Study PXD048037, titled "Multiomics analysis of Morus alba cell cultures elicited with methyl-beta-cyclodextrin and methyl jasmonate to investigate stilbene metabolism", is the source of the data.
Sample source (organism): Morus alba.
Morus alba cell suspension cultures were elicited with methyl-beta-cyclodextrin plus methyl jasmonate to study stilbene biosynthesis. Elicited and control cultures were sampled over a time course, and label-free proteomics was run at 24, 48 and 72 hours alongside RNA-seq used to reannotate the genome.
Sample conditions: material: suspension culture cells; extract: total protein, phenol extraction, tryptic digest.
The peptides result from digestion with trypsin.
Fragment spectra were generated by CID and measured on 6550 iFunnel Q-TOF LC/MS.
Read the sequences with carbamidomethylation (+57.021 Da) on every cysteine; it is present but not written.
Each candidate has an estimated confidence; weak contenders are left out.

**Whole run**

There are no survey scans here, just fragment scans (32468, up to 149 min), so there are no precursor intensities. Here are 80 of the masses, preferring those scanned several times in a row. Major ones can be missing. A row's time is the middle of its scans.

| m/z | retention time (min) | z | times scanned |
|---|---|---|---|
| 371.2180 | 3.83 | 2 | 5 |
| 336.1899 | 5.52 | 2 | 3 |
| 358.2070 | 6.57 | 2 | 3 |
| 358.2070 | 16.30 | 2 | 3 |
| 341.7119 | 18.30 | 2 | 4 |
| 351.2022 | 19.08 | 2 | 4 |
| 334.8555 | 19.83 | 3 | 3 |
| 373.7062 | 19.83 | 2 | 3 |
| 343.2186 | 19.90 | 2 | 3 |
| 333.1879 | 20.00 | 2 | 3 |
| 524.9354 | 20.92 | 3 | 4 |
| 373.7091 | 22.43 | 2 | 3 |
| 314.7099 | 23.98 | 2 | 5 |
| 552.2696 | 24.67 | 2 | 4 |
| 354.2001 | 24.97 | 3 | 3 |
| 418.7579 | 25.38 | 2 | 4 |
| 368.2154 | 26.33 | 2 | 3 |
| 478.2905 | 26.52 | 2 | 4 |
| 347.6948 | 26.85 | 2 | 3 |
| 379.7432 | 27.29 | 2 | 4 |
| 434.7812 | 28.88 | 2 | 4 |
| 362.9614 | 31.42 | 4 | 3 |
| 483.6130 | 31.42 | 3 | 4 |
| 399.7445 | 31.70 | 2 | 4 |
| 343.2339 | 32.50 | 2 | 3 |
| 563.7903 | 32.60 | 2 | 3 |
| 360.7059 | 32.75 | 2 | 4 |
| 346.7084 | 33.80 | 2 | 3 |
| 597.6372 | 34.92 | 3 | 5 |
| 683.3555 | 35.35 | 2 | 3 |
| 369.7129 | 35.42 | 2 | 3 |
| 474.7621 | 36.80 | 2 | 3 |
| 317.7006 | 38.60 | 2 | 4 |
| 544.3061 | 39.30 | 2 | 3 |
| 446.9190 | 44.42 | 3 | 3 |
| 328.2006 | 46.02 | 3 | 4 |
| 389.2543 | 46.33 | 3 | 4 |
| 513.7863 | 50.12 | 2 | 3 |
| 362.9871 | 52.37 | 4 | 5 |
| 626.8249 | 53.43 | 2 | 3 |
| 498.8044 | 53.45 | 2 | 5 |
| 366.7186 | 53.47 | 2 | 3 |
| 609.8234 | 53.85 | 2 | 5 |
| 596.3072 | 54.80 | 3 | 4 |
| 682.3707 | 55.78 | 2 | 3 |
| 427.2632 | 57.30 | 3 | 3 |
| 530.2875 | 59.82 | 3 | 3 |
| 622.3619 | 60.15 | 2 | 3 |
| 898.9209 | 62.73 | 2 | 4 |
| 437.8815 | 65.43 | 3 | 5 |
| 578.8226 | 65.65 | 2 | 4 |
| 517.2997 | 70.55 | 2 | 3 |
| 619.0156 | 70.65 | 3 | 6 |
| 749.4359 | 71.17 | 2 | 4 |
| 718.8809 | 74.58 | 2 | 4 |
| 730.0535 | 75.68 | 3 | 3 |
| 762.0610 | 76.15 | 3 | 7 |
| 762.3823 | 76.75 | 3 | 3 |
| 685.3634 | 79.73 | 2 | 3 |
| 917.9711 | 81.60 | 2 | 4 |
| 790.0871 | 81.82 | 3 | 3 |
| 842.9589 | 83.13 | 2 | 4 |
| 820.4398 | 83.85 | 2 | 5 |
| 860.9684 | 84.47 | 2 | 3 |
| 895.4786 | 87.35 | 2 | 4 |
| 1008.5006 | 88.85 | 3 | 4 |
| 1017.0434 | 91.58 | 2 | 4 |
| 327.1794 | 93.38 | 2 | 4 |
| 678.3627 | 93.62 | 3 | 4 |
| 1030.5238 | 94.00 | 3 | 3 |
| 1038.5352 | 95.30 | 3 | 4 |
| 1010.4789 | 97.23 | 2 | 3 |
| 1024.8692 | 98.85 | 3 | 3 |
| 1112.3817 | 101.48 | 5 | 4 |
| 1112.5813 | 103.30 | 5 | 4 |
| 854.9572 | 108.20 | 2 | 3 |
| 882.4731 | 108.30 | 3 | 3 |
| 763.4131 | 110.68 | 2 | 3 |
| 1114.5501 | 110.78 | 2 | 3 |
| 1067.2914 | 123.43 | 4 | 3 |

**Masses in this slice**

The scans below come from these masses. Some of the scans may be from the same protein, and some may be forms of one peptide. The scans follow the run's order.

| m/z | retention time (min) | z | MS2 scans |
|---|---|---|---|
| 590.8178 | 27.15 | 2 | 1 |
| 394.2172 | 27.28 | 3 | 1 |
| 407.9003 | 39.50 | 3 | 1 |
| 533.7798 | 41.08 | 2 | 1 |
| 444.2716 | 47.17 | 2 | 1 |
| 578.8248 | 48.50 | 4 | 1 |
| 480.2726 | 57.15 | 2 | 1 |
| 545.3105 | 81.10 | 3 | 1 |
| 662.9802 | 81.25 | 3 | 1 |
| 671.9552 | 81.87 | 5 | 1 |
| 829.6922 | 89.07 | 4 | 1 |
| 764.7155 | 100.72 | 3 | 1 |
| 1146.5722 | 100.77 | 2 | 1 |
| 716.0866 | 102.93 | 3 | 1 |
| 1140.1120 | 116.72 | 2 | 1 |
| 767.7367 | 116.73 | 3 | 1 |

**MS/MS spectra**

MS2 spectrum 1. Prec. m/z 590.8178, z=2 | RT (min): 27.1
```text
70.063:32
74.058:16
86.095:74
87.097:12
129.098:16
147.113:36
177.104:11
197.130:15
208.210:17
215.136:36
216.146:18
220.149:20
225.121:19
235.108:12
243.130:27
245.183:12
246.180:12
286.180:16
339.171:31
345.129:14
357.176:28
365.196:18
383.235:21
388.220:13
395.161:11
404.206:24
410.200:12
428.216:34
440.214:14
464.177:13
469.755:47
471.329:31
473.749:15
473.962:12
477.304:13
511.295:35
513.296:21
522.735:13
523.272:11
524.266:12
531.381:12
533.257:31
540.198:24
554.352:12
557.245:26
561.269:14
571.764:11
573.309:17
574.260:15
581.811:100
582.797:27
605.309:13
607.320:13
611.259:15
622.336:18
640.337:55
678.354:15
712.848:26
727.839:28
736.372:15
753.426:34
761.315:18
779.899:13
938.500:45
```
Annotation:
y1 147.11
y2 246.18
y3 383.24
y4 511.30
y5 640.34
y6 753.43
y8 938.50
y8^2 469.76
b2 243.13
b3 357.18
b4 428.22
y5-18 622.34
b2-18 225.12
b3-18 339.17
b4-18 410.20
b5-17 524.27
a2 215.14
precursor-18^2 581.81
immonium L/I 86.10
Best match: EINALEQHVK
Confidence in the match: 99%
From: UDP-arabinopyranose mutase (L484_007366, W9QXM6, Morus notabilis)

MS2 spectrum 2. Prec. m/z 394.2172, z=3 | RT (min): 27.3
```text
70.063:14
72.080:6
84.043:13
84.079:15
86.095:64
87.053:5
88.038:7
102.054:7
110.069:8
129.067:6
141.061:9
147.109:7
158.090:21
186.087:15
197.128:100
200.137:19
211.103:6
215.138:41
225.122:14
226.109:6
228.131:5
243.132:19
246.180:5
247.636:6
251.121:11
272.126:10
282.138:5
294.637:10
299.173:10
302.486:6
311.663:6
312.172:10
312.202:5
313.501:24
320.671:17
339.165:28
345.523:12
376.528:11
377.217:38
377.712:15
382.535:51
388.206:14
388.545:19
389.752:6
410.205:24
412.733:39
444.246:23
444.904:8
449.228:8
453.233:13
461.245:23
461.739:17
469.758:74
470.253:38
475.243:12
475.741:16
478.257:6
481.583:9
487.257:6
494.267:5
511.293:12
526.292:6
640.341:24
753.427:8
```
Same neutral mass as scan 1, in a different charge state and at about the same time. Shared peaks include scan 1's b2, y2, y4, y5, y6 and y8^2.
Annotation:
y2 246.18
y4 511.29
y5 640.34
y5^2 320.67
y6 753.43
y6^2 377.22
y7^2 412.73
y8^2 469.76
y9^2 526.29
b2 243.13
y4-17 494.27
y4-17^2 247.64
y5-18^2 311.66
y8-17^2 461.25
b2-18 225.12
b3-18 339.17
b4-18 410.21
a1 102.05
a2 215.14
precursor-18^3 388.21
precursor-17^3 388.55
int NA-28 158.09
int NA 186.09
int INA 299.17
immonium V 72.08
immonium E-18 84.04
immonium K-17 84.08
immonium L/I 86.10
immonium H 110.07
Best match: EINALEQHVK
Confidence in the match: 99%
From: UDP-arabinopyranose mutase (L484_007366, W9QXM6, Morus notabilis)

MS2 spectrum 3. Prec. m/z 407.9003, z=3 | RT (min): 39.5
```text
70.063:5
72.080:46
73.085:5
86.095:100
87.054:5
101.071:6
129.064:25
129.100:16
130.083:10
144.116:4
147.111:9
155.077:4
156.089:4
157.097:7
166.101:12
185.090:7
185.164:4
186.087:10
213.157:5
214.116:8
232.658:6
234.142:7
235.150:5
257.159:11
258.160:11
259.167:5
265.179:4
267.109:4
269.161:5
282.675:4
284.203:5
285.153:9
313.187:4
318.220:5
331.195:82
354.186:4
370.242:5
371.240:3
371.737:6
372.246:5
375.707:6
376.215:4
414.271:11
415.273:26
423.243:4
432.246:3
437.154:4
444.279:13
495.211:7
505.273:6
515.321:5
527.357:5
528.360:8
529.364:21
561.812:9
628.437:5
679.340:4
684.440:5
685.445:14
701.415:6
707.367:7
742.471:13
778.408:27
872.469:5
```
Annotation:
y1 147.11
y2 234.14
y3 331.20
y3^2 166.10
y4 444.28
y5 515.32
y5^2 258.16
y8 872.47
y9^2 505.27
y10^2 561.81
b2 213.16
b6 707.37
b6^2 354.19
b7 778.41
y1-18 129.10
y1-17 130.08
y3-18 313.19
y3-18^2 157.10
a2 185.16
int PS 185.09
immonium P 70.06
immonium V 72.08
immonium L/I 86.10
Best match: VLHELDALPSK
Confidence in the match: 99%
From: Glutamate decarboxylase (L484_007798, W9REF8, Morus notabilis)

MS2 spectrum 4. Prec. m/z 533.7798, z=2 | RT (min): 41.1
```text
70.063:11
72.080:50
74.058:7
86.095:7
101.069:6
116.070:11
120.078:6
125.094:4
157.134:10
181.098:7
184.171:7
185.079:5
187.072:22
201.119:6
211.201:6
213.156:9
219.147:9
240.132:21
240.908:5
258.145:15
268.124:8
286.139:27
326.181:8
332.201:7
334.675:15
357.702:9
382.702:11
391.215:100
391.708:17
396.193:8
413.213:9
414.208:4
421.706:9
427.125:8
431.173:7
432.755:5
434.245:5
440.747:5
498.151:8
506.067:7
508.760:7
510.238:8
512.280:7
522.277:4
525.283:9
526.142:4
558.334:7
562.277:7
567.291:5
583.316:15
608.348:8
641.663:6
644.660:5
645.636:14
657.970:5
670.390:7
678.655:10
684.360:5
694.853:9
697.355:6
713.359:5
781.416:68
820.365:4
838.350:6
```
Annotation:
y3 326.18
y4 413.21
y5 512.28
y6 583.32
y7 684.36
y8 781.42
y8^2 391.22
y9^2 440.75
b2 187.07
b3 286.14
b3-18 268.12
a3 258.15
immonium P 70.06
immonium V 72.08
immonium L/I 86.10
Best match: EGVPTAVSHGL
Confidence in the match: 99%
From: UDP-arabinopyranose mutase (L484_007366, W9QXM6, Morus notabilis)

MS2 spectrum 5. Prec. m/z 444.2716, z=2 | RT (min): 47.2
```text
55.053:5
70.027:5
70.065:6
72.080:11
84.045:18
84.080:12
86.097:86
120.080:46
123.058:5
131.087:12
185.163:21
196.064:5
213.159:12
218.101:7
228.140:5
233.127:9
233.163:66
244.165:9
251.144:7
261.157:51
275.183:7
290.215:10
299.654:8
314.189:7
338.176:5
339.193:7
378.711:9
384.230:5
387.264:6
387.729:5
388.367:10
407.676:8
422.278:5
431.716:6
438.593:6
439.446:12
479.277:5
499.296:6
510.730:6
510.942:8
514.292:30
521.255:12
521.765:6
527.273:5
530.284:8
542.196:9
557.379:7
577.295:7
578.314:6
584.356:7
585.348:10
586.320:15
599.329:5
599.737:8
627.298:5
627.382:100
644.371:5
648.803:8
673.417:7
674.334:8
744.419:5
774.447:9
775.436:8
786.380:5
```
Annotation:
y2 244.17
y5 514.29
y6 627.38
y6^2 314.19
y7 774.45
y7^2 387.73
b2 261.16
b6 644.37
a2 233.16
immonium P 70.07
immonium V 72.08
immonium K-17 84.08
immonium L/I 86.10
immonium F 120.08
Best match: LFIGNVPK
Confidence in the match: 80%
From: Heterogeneous nuclear ribonucleoprotein Q (L484_023435, W9RDC0, Morus notabilis), if the peptide is right

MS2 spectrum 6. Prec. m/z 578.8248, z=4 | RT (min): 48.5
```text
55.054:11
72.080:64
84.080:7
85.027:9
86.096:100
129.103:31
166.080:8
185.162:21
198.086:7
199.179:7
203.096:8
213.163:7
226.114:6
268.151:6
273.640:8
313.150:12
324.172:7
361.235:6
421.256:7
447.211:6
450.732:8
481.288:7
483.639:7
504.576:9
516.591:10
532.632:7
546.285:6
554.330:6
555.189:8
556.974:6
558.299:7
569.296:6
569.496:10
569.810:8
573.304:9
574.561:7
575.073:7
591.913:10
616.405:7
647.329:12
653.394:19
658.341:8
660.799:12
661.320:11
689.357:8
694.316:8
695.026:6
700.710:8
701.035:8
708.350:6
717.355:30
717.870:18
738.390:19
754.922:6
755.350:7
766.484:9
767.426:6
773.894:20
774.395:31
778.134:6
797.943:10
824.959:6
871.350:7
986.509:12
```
Annotation:
y4 447.21
y5 546.29
y6 647.33
y6^2 324.17
y12^2 660.80
y13^2 717.36
y14^2 773.89
y19^2 986.51
y20^3 700.71
y21^3 738.39
b2 213.16
b7 653.39
b8 766.48
b15^2 797.94
y1-18 129.10
y13-18^2 708.35
b16-17^2 824.96
a2 185.16
precursor-17^4 574.56
int PGGT 313.15
immonium V 72.08
immonium K-17 84.08
immonium L/I 86.10
y14^2 13C 774.40
Best match: VLKPGGTILLYHSQSATVDANK
Confidence in the match: 99%
From: Anamorsin homolog (L484_014980, W9SI96, Morus notabilis)

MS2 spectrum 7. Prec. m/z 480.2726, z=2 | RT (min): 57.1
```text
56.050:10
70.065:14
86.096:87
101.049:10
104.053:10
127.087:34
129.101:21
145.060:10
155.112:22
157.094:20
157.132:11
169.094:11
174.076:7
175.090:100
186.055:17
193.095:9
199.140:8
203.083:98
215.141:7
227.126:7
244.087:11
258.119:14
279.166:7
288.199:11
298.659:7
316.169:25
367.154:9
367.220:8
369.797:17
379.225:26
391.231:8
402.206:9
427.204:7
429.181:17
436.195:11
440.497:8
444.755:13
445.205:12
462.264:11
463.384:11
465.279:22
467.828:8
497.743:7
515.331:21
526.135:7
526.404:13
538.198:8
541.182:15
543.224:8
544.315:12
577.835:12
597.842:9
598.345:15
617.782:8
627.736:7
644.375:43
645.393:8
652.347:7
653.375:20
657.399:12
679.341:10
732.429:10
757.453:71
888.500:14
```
Annotation:
y2 288.20
y4 515.33
y5 644.38
y6 757.45
y6^2 379.23
y7 888.50
y7^2 444.76
b2 203.08
b3 316.17
b4 445.21
b4-18 427.20
a2 175.09
immonium L/I 86.10
immonium M 104.05
Best match: AMLENILR
Confidence in the match: 95%
From: inositol-3-phosphate synthase (L484_016608, W9R7H5, Morus notabilis)

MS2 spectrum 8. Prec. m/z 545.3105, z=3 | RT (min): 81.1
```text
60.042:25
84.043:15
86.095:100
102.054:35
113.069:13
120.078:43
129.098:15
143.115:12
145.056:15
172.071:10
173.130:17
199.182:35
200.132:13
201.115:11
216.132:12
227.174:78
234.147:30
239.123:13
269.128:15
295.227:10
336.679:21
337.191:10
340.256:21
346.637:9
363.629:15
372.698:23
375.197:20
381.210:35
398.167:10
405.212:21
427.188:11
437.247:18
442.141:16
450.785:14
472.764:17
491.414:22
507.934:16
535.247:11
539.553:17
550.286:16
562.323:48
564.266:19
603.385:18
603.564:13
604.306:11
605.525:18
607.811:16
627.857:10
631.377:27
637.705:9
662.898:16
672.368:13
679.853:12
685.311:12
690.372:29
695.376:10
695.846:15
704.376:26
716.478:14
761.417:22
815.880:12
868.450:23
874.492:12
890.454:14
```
Annotation:
y2 234.15
y5 562.32
y6 690.37
y7 761.42
y7^2 381.21
y8 890.45
y13^2 704.38
b2 227.17
b3 340.26
b6 631.38
y2-18 216.13
y6-18 672.37
y7-17^2 372.70
y13-18^2 695.38
a2 199.18
a6 603.39
int LSGF 405.21
immonium E-18 84.04
immonium L/I 86.10
immonium E 102.05
immonium F 120.08
Best match: LLLSGFLEAQSLQSK
Confidence in the match: 99%
From: Anamorsin homolog (L484_014980, W9SI96, Morus notabilis)

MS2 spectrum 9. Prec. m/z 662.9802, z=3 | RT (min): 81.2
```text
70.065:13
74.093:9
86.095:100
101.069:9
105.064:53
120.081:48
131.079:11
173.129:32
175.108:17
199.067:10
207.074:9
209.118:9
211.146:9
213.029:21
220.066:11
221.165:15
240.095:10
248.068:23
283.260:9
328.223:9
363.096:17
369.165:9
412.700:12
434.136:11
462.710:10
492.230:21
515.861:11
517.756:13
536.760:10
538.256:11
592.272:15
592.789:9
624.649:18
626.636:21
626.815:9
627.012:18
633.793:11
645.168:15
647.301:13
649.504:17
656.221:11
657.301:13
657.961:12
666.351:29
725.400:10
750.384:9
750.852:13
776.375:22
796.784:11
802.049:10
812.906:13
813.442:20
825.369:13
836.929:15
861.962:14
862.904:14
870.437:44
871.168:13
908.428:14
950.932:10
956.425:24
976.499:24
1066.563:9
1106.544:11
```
Annotation: -
Best match: no peptide assigned

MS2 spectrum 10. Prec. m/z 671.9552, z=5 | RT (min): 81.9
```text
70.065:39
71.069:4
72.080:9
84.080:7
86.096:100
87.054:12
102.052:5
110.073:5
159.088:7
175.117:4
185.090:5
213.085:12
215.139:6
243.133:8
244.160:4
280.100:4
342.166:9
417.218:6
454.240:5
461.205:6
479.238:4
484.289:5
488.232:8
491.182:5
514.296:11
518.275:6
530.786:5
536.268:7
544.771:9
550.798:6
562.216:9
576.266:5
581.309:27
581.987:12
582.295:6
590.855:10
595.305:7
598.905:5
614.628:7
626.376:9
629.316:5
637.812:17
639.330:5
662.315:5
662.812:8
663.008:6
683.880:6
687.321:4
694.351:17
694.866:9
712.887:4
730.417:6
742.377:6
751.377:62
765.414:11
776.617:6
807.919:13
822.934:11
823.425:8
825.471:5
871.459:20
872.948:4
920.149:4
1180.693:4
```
Annotation:
y1 175.12
y4 514.30
y10 1180.69
y10^2 590.86
y11^2 626.38
y12^2 683.88
y13^2 765.41
y14^2 822.93
y15^2 871.46
y15^3 581.31
b7 694.35
b10^2 488.23
b11^2 544.77
b12^2 637.81
b14^2 751.38
b15^2 807.92
b10-18^2 479.24
b14-18^2 742.38
int PD-28 185.09
int PD 213.09
int LE-28 215.14
int LE 243.13
immonium P 70.07
immonium V 72.08
immonium K-17 84.08
immonium L/I 86.10
immonium N 87.05
immonium H 110.07
immonium W 159.09
immonium P 13C 71.07
Best match: EGVHTAVSHGLWLNIPDYDAPTQLVKPLER
Confidence in the match: 90%
From: a variant or close relative of UDP-arabinopyranose mutase (L484_007366, W9QXM6, Morus notabilis)

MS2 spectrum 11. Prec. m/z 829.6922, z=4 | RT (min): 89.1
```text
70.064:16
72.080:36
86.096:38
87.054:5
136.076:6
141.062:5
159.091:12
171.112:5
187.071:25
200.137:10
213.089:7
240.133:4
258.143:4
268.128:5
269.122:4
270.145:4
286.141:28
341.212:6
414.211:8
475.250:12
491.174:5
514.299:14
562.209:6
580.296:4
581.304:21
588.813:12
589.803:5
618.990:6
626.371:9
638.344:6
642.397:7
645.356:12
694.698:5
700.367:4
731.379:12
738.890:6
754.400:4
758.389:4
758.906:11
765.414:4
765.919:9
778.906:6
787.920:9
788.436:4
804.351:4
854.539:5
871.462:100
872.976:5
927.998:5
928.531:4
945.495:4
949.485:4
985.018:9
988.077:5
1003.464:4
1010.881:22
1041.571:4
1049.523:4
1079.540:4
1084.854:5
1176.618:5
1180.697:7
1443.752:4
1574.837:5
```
Annotation:
y4 514.30
y5 642.40
y7 854.54
y10 1180.70
y11^2 626.37
y13^2 765.41
y15^2 871.46
y15^3 581.30
y16^2 928.00
y17^2 985.02
y18^2 1041.57
y27^3 1010.88
b2 187.07
b3 286.14
b14^2 731.38
b15 1574.84
b15^2 787.92
b3-18 268.13
b14-18 1443.75
b15-18^2 778.91
a3 258.14
int AV 171.11
int PTA 270.15
int WLN 414.21
int PDYD 491.17
immonium P 70.06
immonium V 72.08
immonium L/I 86.10
immonium N 87.05
immonium Y 136.08
immonium W 159.09
Best match: EGVPTAVSHGLWLNIPDYDAPTQLVKPLER
Confidence in the match: 90%
From: UDP-arabinopyranose mutase (L484_007366, W9QXM6, Morus notabilis)

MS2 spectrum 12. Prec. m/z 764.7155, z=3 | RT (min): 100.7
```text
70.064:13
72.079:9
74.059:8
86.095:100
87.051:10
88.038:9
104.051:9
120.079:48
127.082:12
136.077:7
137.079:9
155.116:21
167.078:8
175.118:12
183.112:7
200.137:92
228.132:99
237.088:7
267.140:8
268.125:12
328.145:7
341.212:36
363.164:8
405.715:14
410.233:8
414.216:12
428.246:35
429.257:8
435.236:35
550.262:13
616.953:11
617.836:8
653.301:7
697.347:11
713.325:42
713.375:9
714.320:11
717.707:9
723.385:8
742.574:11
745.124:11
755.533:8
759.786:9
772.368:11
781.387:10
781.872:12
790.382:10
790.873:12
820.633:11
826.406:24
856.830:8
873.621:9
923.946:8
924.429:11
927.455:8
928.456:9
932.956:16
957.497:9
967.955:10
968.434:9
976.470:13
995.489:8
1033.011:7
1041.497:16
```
Annotation:
y1 175.12
y3 435.24
y4 550.26
y5 713.33
y6 826.41
y7 927.46
y8 1041.50
y12^2 790.38
y15^2 932.96
y16^2 976.47
y17^2 1033.01
b2 228.13
b3 341.21
b4 428.25
b7 713.38
b9 957.50
y12-18^2 781.39
y12-17^2 781.87
y15-18^2 923.95
y15-17^2 924.43
y16-17^2 967.96
b4-18 410.23
a2 200.14
int FNT 363.16
immonium P 70.06
immonium T 74.06
immonium L/I 86.10
immonium D 88.04
immonium F 120.08
immonium Y 136.08
y7 13C 928.46
Best match: NILSPSTPFFFNTLYDPYR
Confidence in the match: 50%
Other candidates: NLLSPSTPFFFNTLYDPYR, probability 50%
From: UDP-arabinopyranose mutase (L484_007366, W9QXM6, Morus notabilis)

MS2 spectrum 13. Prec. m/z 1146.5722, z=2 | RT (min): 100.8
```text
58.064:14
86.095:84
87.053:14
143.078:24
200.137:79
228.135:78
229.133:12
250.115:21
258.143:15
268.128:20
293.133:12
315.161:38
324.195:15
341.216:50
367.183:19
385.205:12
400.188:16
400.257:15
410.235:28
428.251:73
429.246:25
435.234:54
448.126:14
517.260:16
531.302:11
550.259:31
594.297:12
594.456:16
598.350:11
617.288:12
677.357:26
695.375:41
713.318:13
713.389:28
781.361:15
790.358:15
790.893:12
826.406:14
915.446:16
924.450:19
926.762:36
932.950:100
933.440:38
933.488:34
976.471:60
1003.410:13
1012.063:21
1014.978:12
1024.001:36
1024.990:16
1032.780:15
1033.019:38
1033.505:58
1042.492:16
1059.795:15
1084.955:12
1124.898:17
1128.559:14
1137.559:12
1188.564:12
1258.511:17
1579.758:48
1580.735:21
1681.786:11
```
Annotation:
y3 435.23
y4 550.26
y5 713.32
y6 826.41
y9 1188.56
y12 1579.76
y15^2 932.95
y16^2 976.47
y17^2 1033.02
b2 228.14
b3 341.22
b4 428.25
b7 713.39
y15-17^2 924.45
y17-18^2 1024.00
b3-17 324.20
b4-18 410.24
b7-18 695.38
a2 200.14
a4 400.26
precursor-18^2 1137.56
immonium L/I 86.10
Best match: NILSPSTPFFFNTLYDPYR
Confidence in the match: 50%
Other candidates: NLLSPSTPFFFNTLYDPYR, probability 50%
From: UDP-arabinopyranose mutase (L484_007366, W9QXM6, Morus notabilis)

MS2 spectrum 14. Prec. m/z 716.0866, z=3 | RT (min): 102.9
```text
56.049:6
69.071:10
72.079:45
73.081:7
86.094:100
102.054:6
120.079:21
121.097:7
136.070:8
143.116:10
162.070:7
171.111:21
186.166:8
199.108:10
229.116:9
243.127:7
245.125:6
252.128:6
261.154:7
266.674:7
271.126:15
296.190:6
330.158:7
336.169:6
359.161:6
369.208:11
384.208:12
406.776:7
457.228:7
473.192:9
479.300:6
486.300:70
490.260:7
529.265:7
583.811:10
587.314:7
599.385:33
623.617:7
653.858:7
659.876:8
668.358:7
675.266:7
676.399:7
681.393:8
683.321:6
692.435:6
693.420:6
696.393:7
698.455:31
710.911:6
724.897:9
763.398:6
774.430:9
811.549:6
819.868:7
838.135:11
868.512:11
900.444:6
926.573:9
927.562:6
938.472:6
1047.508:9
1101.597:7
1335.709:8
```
Annotation:
y4 486.30
y5 599.39
y6 698.46
y7 811.55
y8 926.57
b2 171.11
b4 369.21
b7 692.44
b12 1335.71
b12^2 668.36
b13^2 724.90
b14^2 774.43
a2 143.12
int PT 199.11
int LD 229.12
immonium V 72.08
immonium L/I 86.09
immonium E 102.05
immonium V 13C 73.08
Best match: VAPTPLLK(+43.01)DELDIVIPTIR
Confidence in the match: 35%
From: UDP-arabinopyranose mutase (L484_007366, W9QXM6, Morus notabilis), if the peptide is right

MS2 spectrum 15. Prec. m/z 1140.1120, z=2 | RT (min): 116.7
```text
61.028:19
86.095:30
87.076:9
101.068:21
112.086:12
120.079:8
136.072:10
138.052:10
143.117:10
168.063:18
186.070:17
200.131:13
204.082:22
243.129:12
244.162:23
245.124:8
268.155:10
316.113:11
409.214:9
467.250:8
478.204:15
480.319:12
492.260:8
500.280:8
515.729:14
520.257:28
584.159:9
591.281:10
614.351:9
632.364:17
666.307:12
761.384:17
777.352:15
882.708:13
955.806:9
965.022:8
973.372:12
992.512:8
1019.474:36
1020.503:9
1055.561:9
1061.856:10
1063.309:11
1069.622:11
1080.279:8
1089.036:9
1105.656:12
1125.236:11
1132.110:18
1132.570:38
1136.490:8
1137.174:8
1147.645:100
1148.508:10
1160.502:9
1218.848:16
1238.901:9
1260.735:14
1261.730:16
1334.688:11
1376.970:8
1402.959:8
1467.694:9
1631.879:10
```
Annotation:
y2 244.16
y10 1147.65
y11 1260.74
y14 1631.88
b4 520.26
b6 777.35
b8 1019.47
b9 1132.57
y16-17^2 965.02
a2 143.12
a4 492.26
int YWQ 478.20
immonium L/I 86.10
immonium F 120.08
immonium Y 136.07
y11 13C 1261.73
Best match: GIYWQEELIPFFQAVTLPK
Confidence in the match: 90%
From: UDP-arabinopyranose mutase (L484_007366, W9QXM6, Morus notabilis)

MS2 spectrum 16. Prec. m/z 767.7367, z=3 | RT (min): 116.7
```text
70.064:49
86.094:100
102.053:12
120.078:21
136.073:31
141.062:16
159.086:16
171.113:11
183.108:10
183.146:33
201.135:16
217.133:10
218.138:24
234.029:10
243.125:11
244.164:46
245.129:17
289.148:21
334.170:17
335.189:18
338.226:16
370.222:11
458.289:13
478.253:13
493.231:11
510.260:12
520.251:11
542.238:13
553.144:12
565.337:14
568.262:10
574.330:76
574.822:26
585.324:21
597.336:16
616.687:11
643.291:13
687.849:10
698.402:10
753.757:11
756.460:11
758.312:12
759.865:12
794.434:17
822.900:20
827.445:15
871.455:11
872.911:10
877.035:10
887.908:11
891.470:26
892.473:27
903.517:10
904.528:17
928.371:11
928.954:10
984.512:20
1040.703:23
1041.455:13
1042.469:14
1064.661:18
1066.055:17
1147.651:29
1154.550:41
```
Relative to scan 15, the neutral mass is about 21.98 Da heavier. Recurring here: that scan's b4, y2 and y10. Shifted by that mass: that scan's b8 to 1041.46, b9 to 1154.55.
Annotation:
y2 244.16
y4 458.29
y7 756.46
y8 903.52
y10 1147.65
y10^2 574.33
y14^2 827.45
y15^2 891.47
y16^2 984.51
y17^2 1066.06
b2 171.11
b3 334.17
b4 520.25
b7 928.37
b8 1041.46
b9 1154.55
y7-17^2 370.22
int PF-28 217.13
int PF 245.13
immonium P 70.06
immonium L/I 86.09
immonium F 120.08
immonium Y 136.07
Best match: GIYWQEELIPFFQAVTLPK with a sodium ion in place of a proton (+21.982 Da) (unlocalised)
Confidence in the match: 90%
From: UDP-arabinopyranose mutase (L484_007366, W9QXM6, Morus notabilis)

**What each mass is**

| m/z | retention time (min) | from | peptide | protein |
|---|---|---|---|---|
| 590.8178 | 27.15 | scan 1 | EINALEQHVK | UDP-arabinopyranose mutase (W9QXM6) |
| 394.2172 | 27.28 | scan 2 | EINALEQHVK | UDP-arabinopyranose mutase (W9QXM6) |
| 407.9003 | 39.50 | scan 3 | VLHELDALPSK | Glutamate decarboxylase (W9REF8) |
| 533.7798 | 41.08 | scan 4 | EGVPTAVSHGL | UDP-arabinopyranose mutase (W9QXM6) |
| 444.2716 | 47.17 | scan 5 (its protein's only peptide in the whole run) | LFIGNVPK (uncertain) | Heterogeneous nuclear ribonucleoprotein Q (W9RDC0), if the peptide is right (rests on one peptide) |
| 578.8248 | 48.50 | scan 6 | VLKPGGTILLYHSQSATVDANK | Anamorsin homolog (W9SI96) |
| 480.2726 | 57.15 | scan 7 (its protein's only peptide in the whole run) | AMLENILR | inositol-3-phosphate synthase (W9R7H5) (rests on one peptide) |
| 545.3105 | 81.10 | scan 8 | LLLSGFLEAQSLQSK | Anamorsin homolog (W9SI96) |
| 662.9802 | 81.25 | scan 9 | no label | - |
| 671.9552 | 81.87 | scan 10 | EGVHTAVSHGLWLNIPDYDAPTQLVKPLER | a variant or close relative of UDP-arabinopyranose mutase (W9QXM6) |
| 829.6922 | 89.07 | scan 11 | EGVPTAVSHGLWLNIPDYDAPTQLVKPLER | UDP-arabinopyranose mutase (W9QXM6) |
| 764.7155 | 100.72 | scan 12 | NILSPSTPFFFNTLYDPYR (I or L uncertain) | UDP-arabinopyranose mutase (W9QXM6) |
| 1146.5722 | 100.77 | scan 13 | NILSPSTPFFFNTLYDPYR (I or L uncertain) | UDP-arabinopyranose mutase (W9QXM6) |
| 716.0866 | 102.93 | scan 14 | VAPTPLLK(+43.01)DELDIVIPTIR (only a guess) | UDP-arabinopyranose mutase (W9QXM6), if the peptide is right |
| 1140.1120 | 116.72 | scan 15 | GIYWQEELIPFFQAVTLPK | UDP-arabinopyranose mutase (W9QXM6) |
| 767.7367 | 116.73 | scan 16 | GIYWQEELIPFFQAVTLPK + a sodium ion in place of a proton (+21.982 Da) (site open) | UDP-arabinopyranose mutase (W9QXM6) |

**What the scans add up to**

- Scans 1, 2, 4, 10, 11, 12, 13, 15 and 16: 6 peptides of UDP-arabinopyranose mutase (L484_007366, W9QXM6, Morus notabilis) or of its close relatives. Scan 14 may belong here too.
- Scans 6 and 8: 2 peptides of Anamorsin homolog (L484_014980, W9SI96, Morus notabilis). These scans cover residues 79-100 and 109-123 of its 330 residues.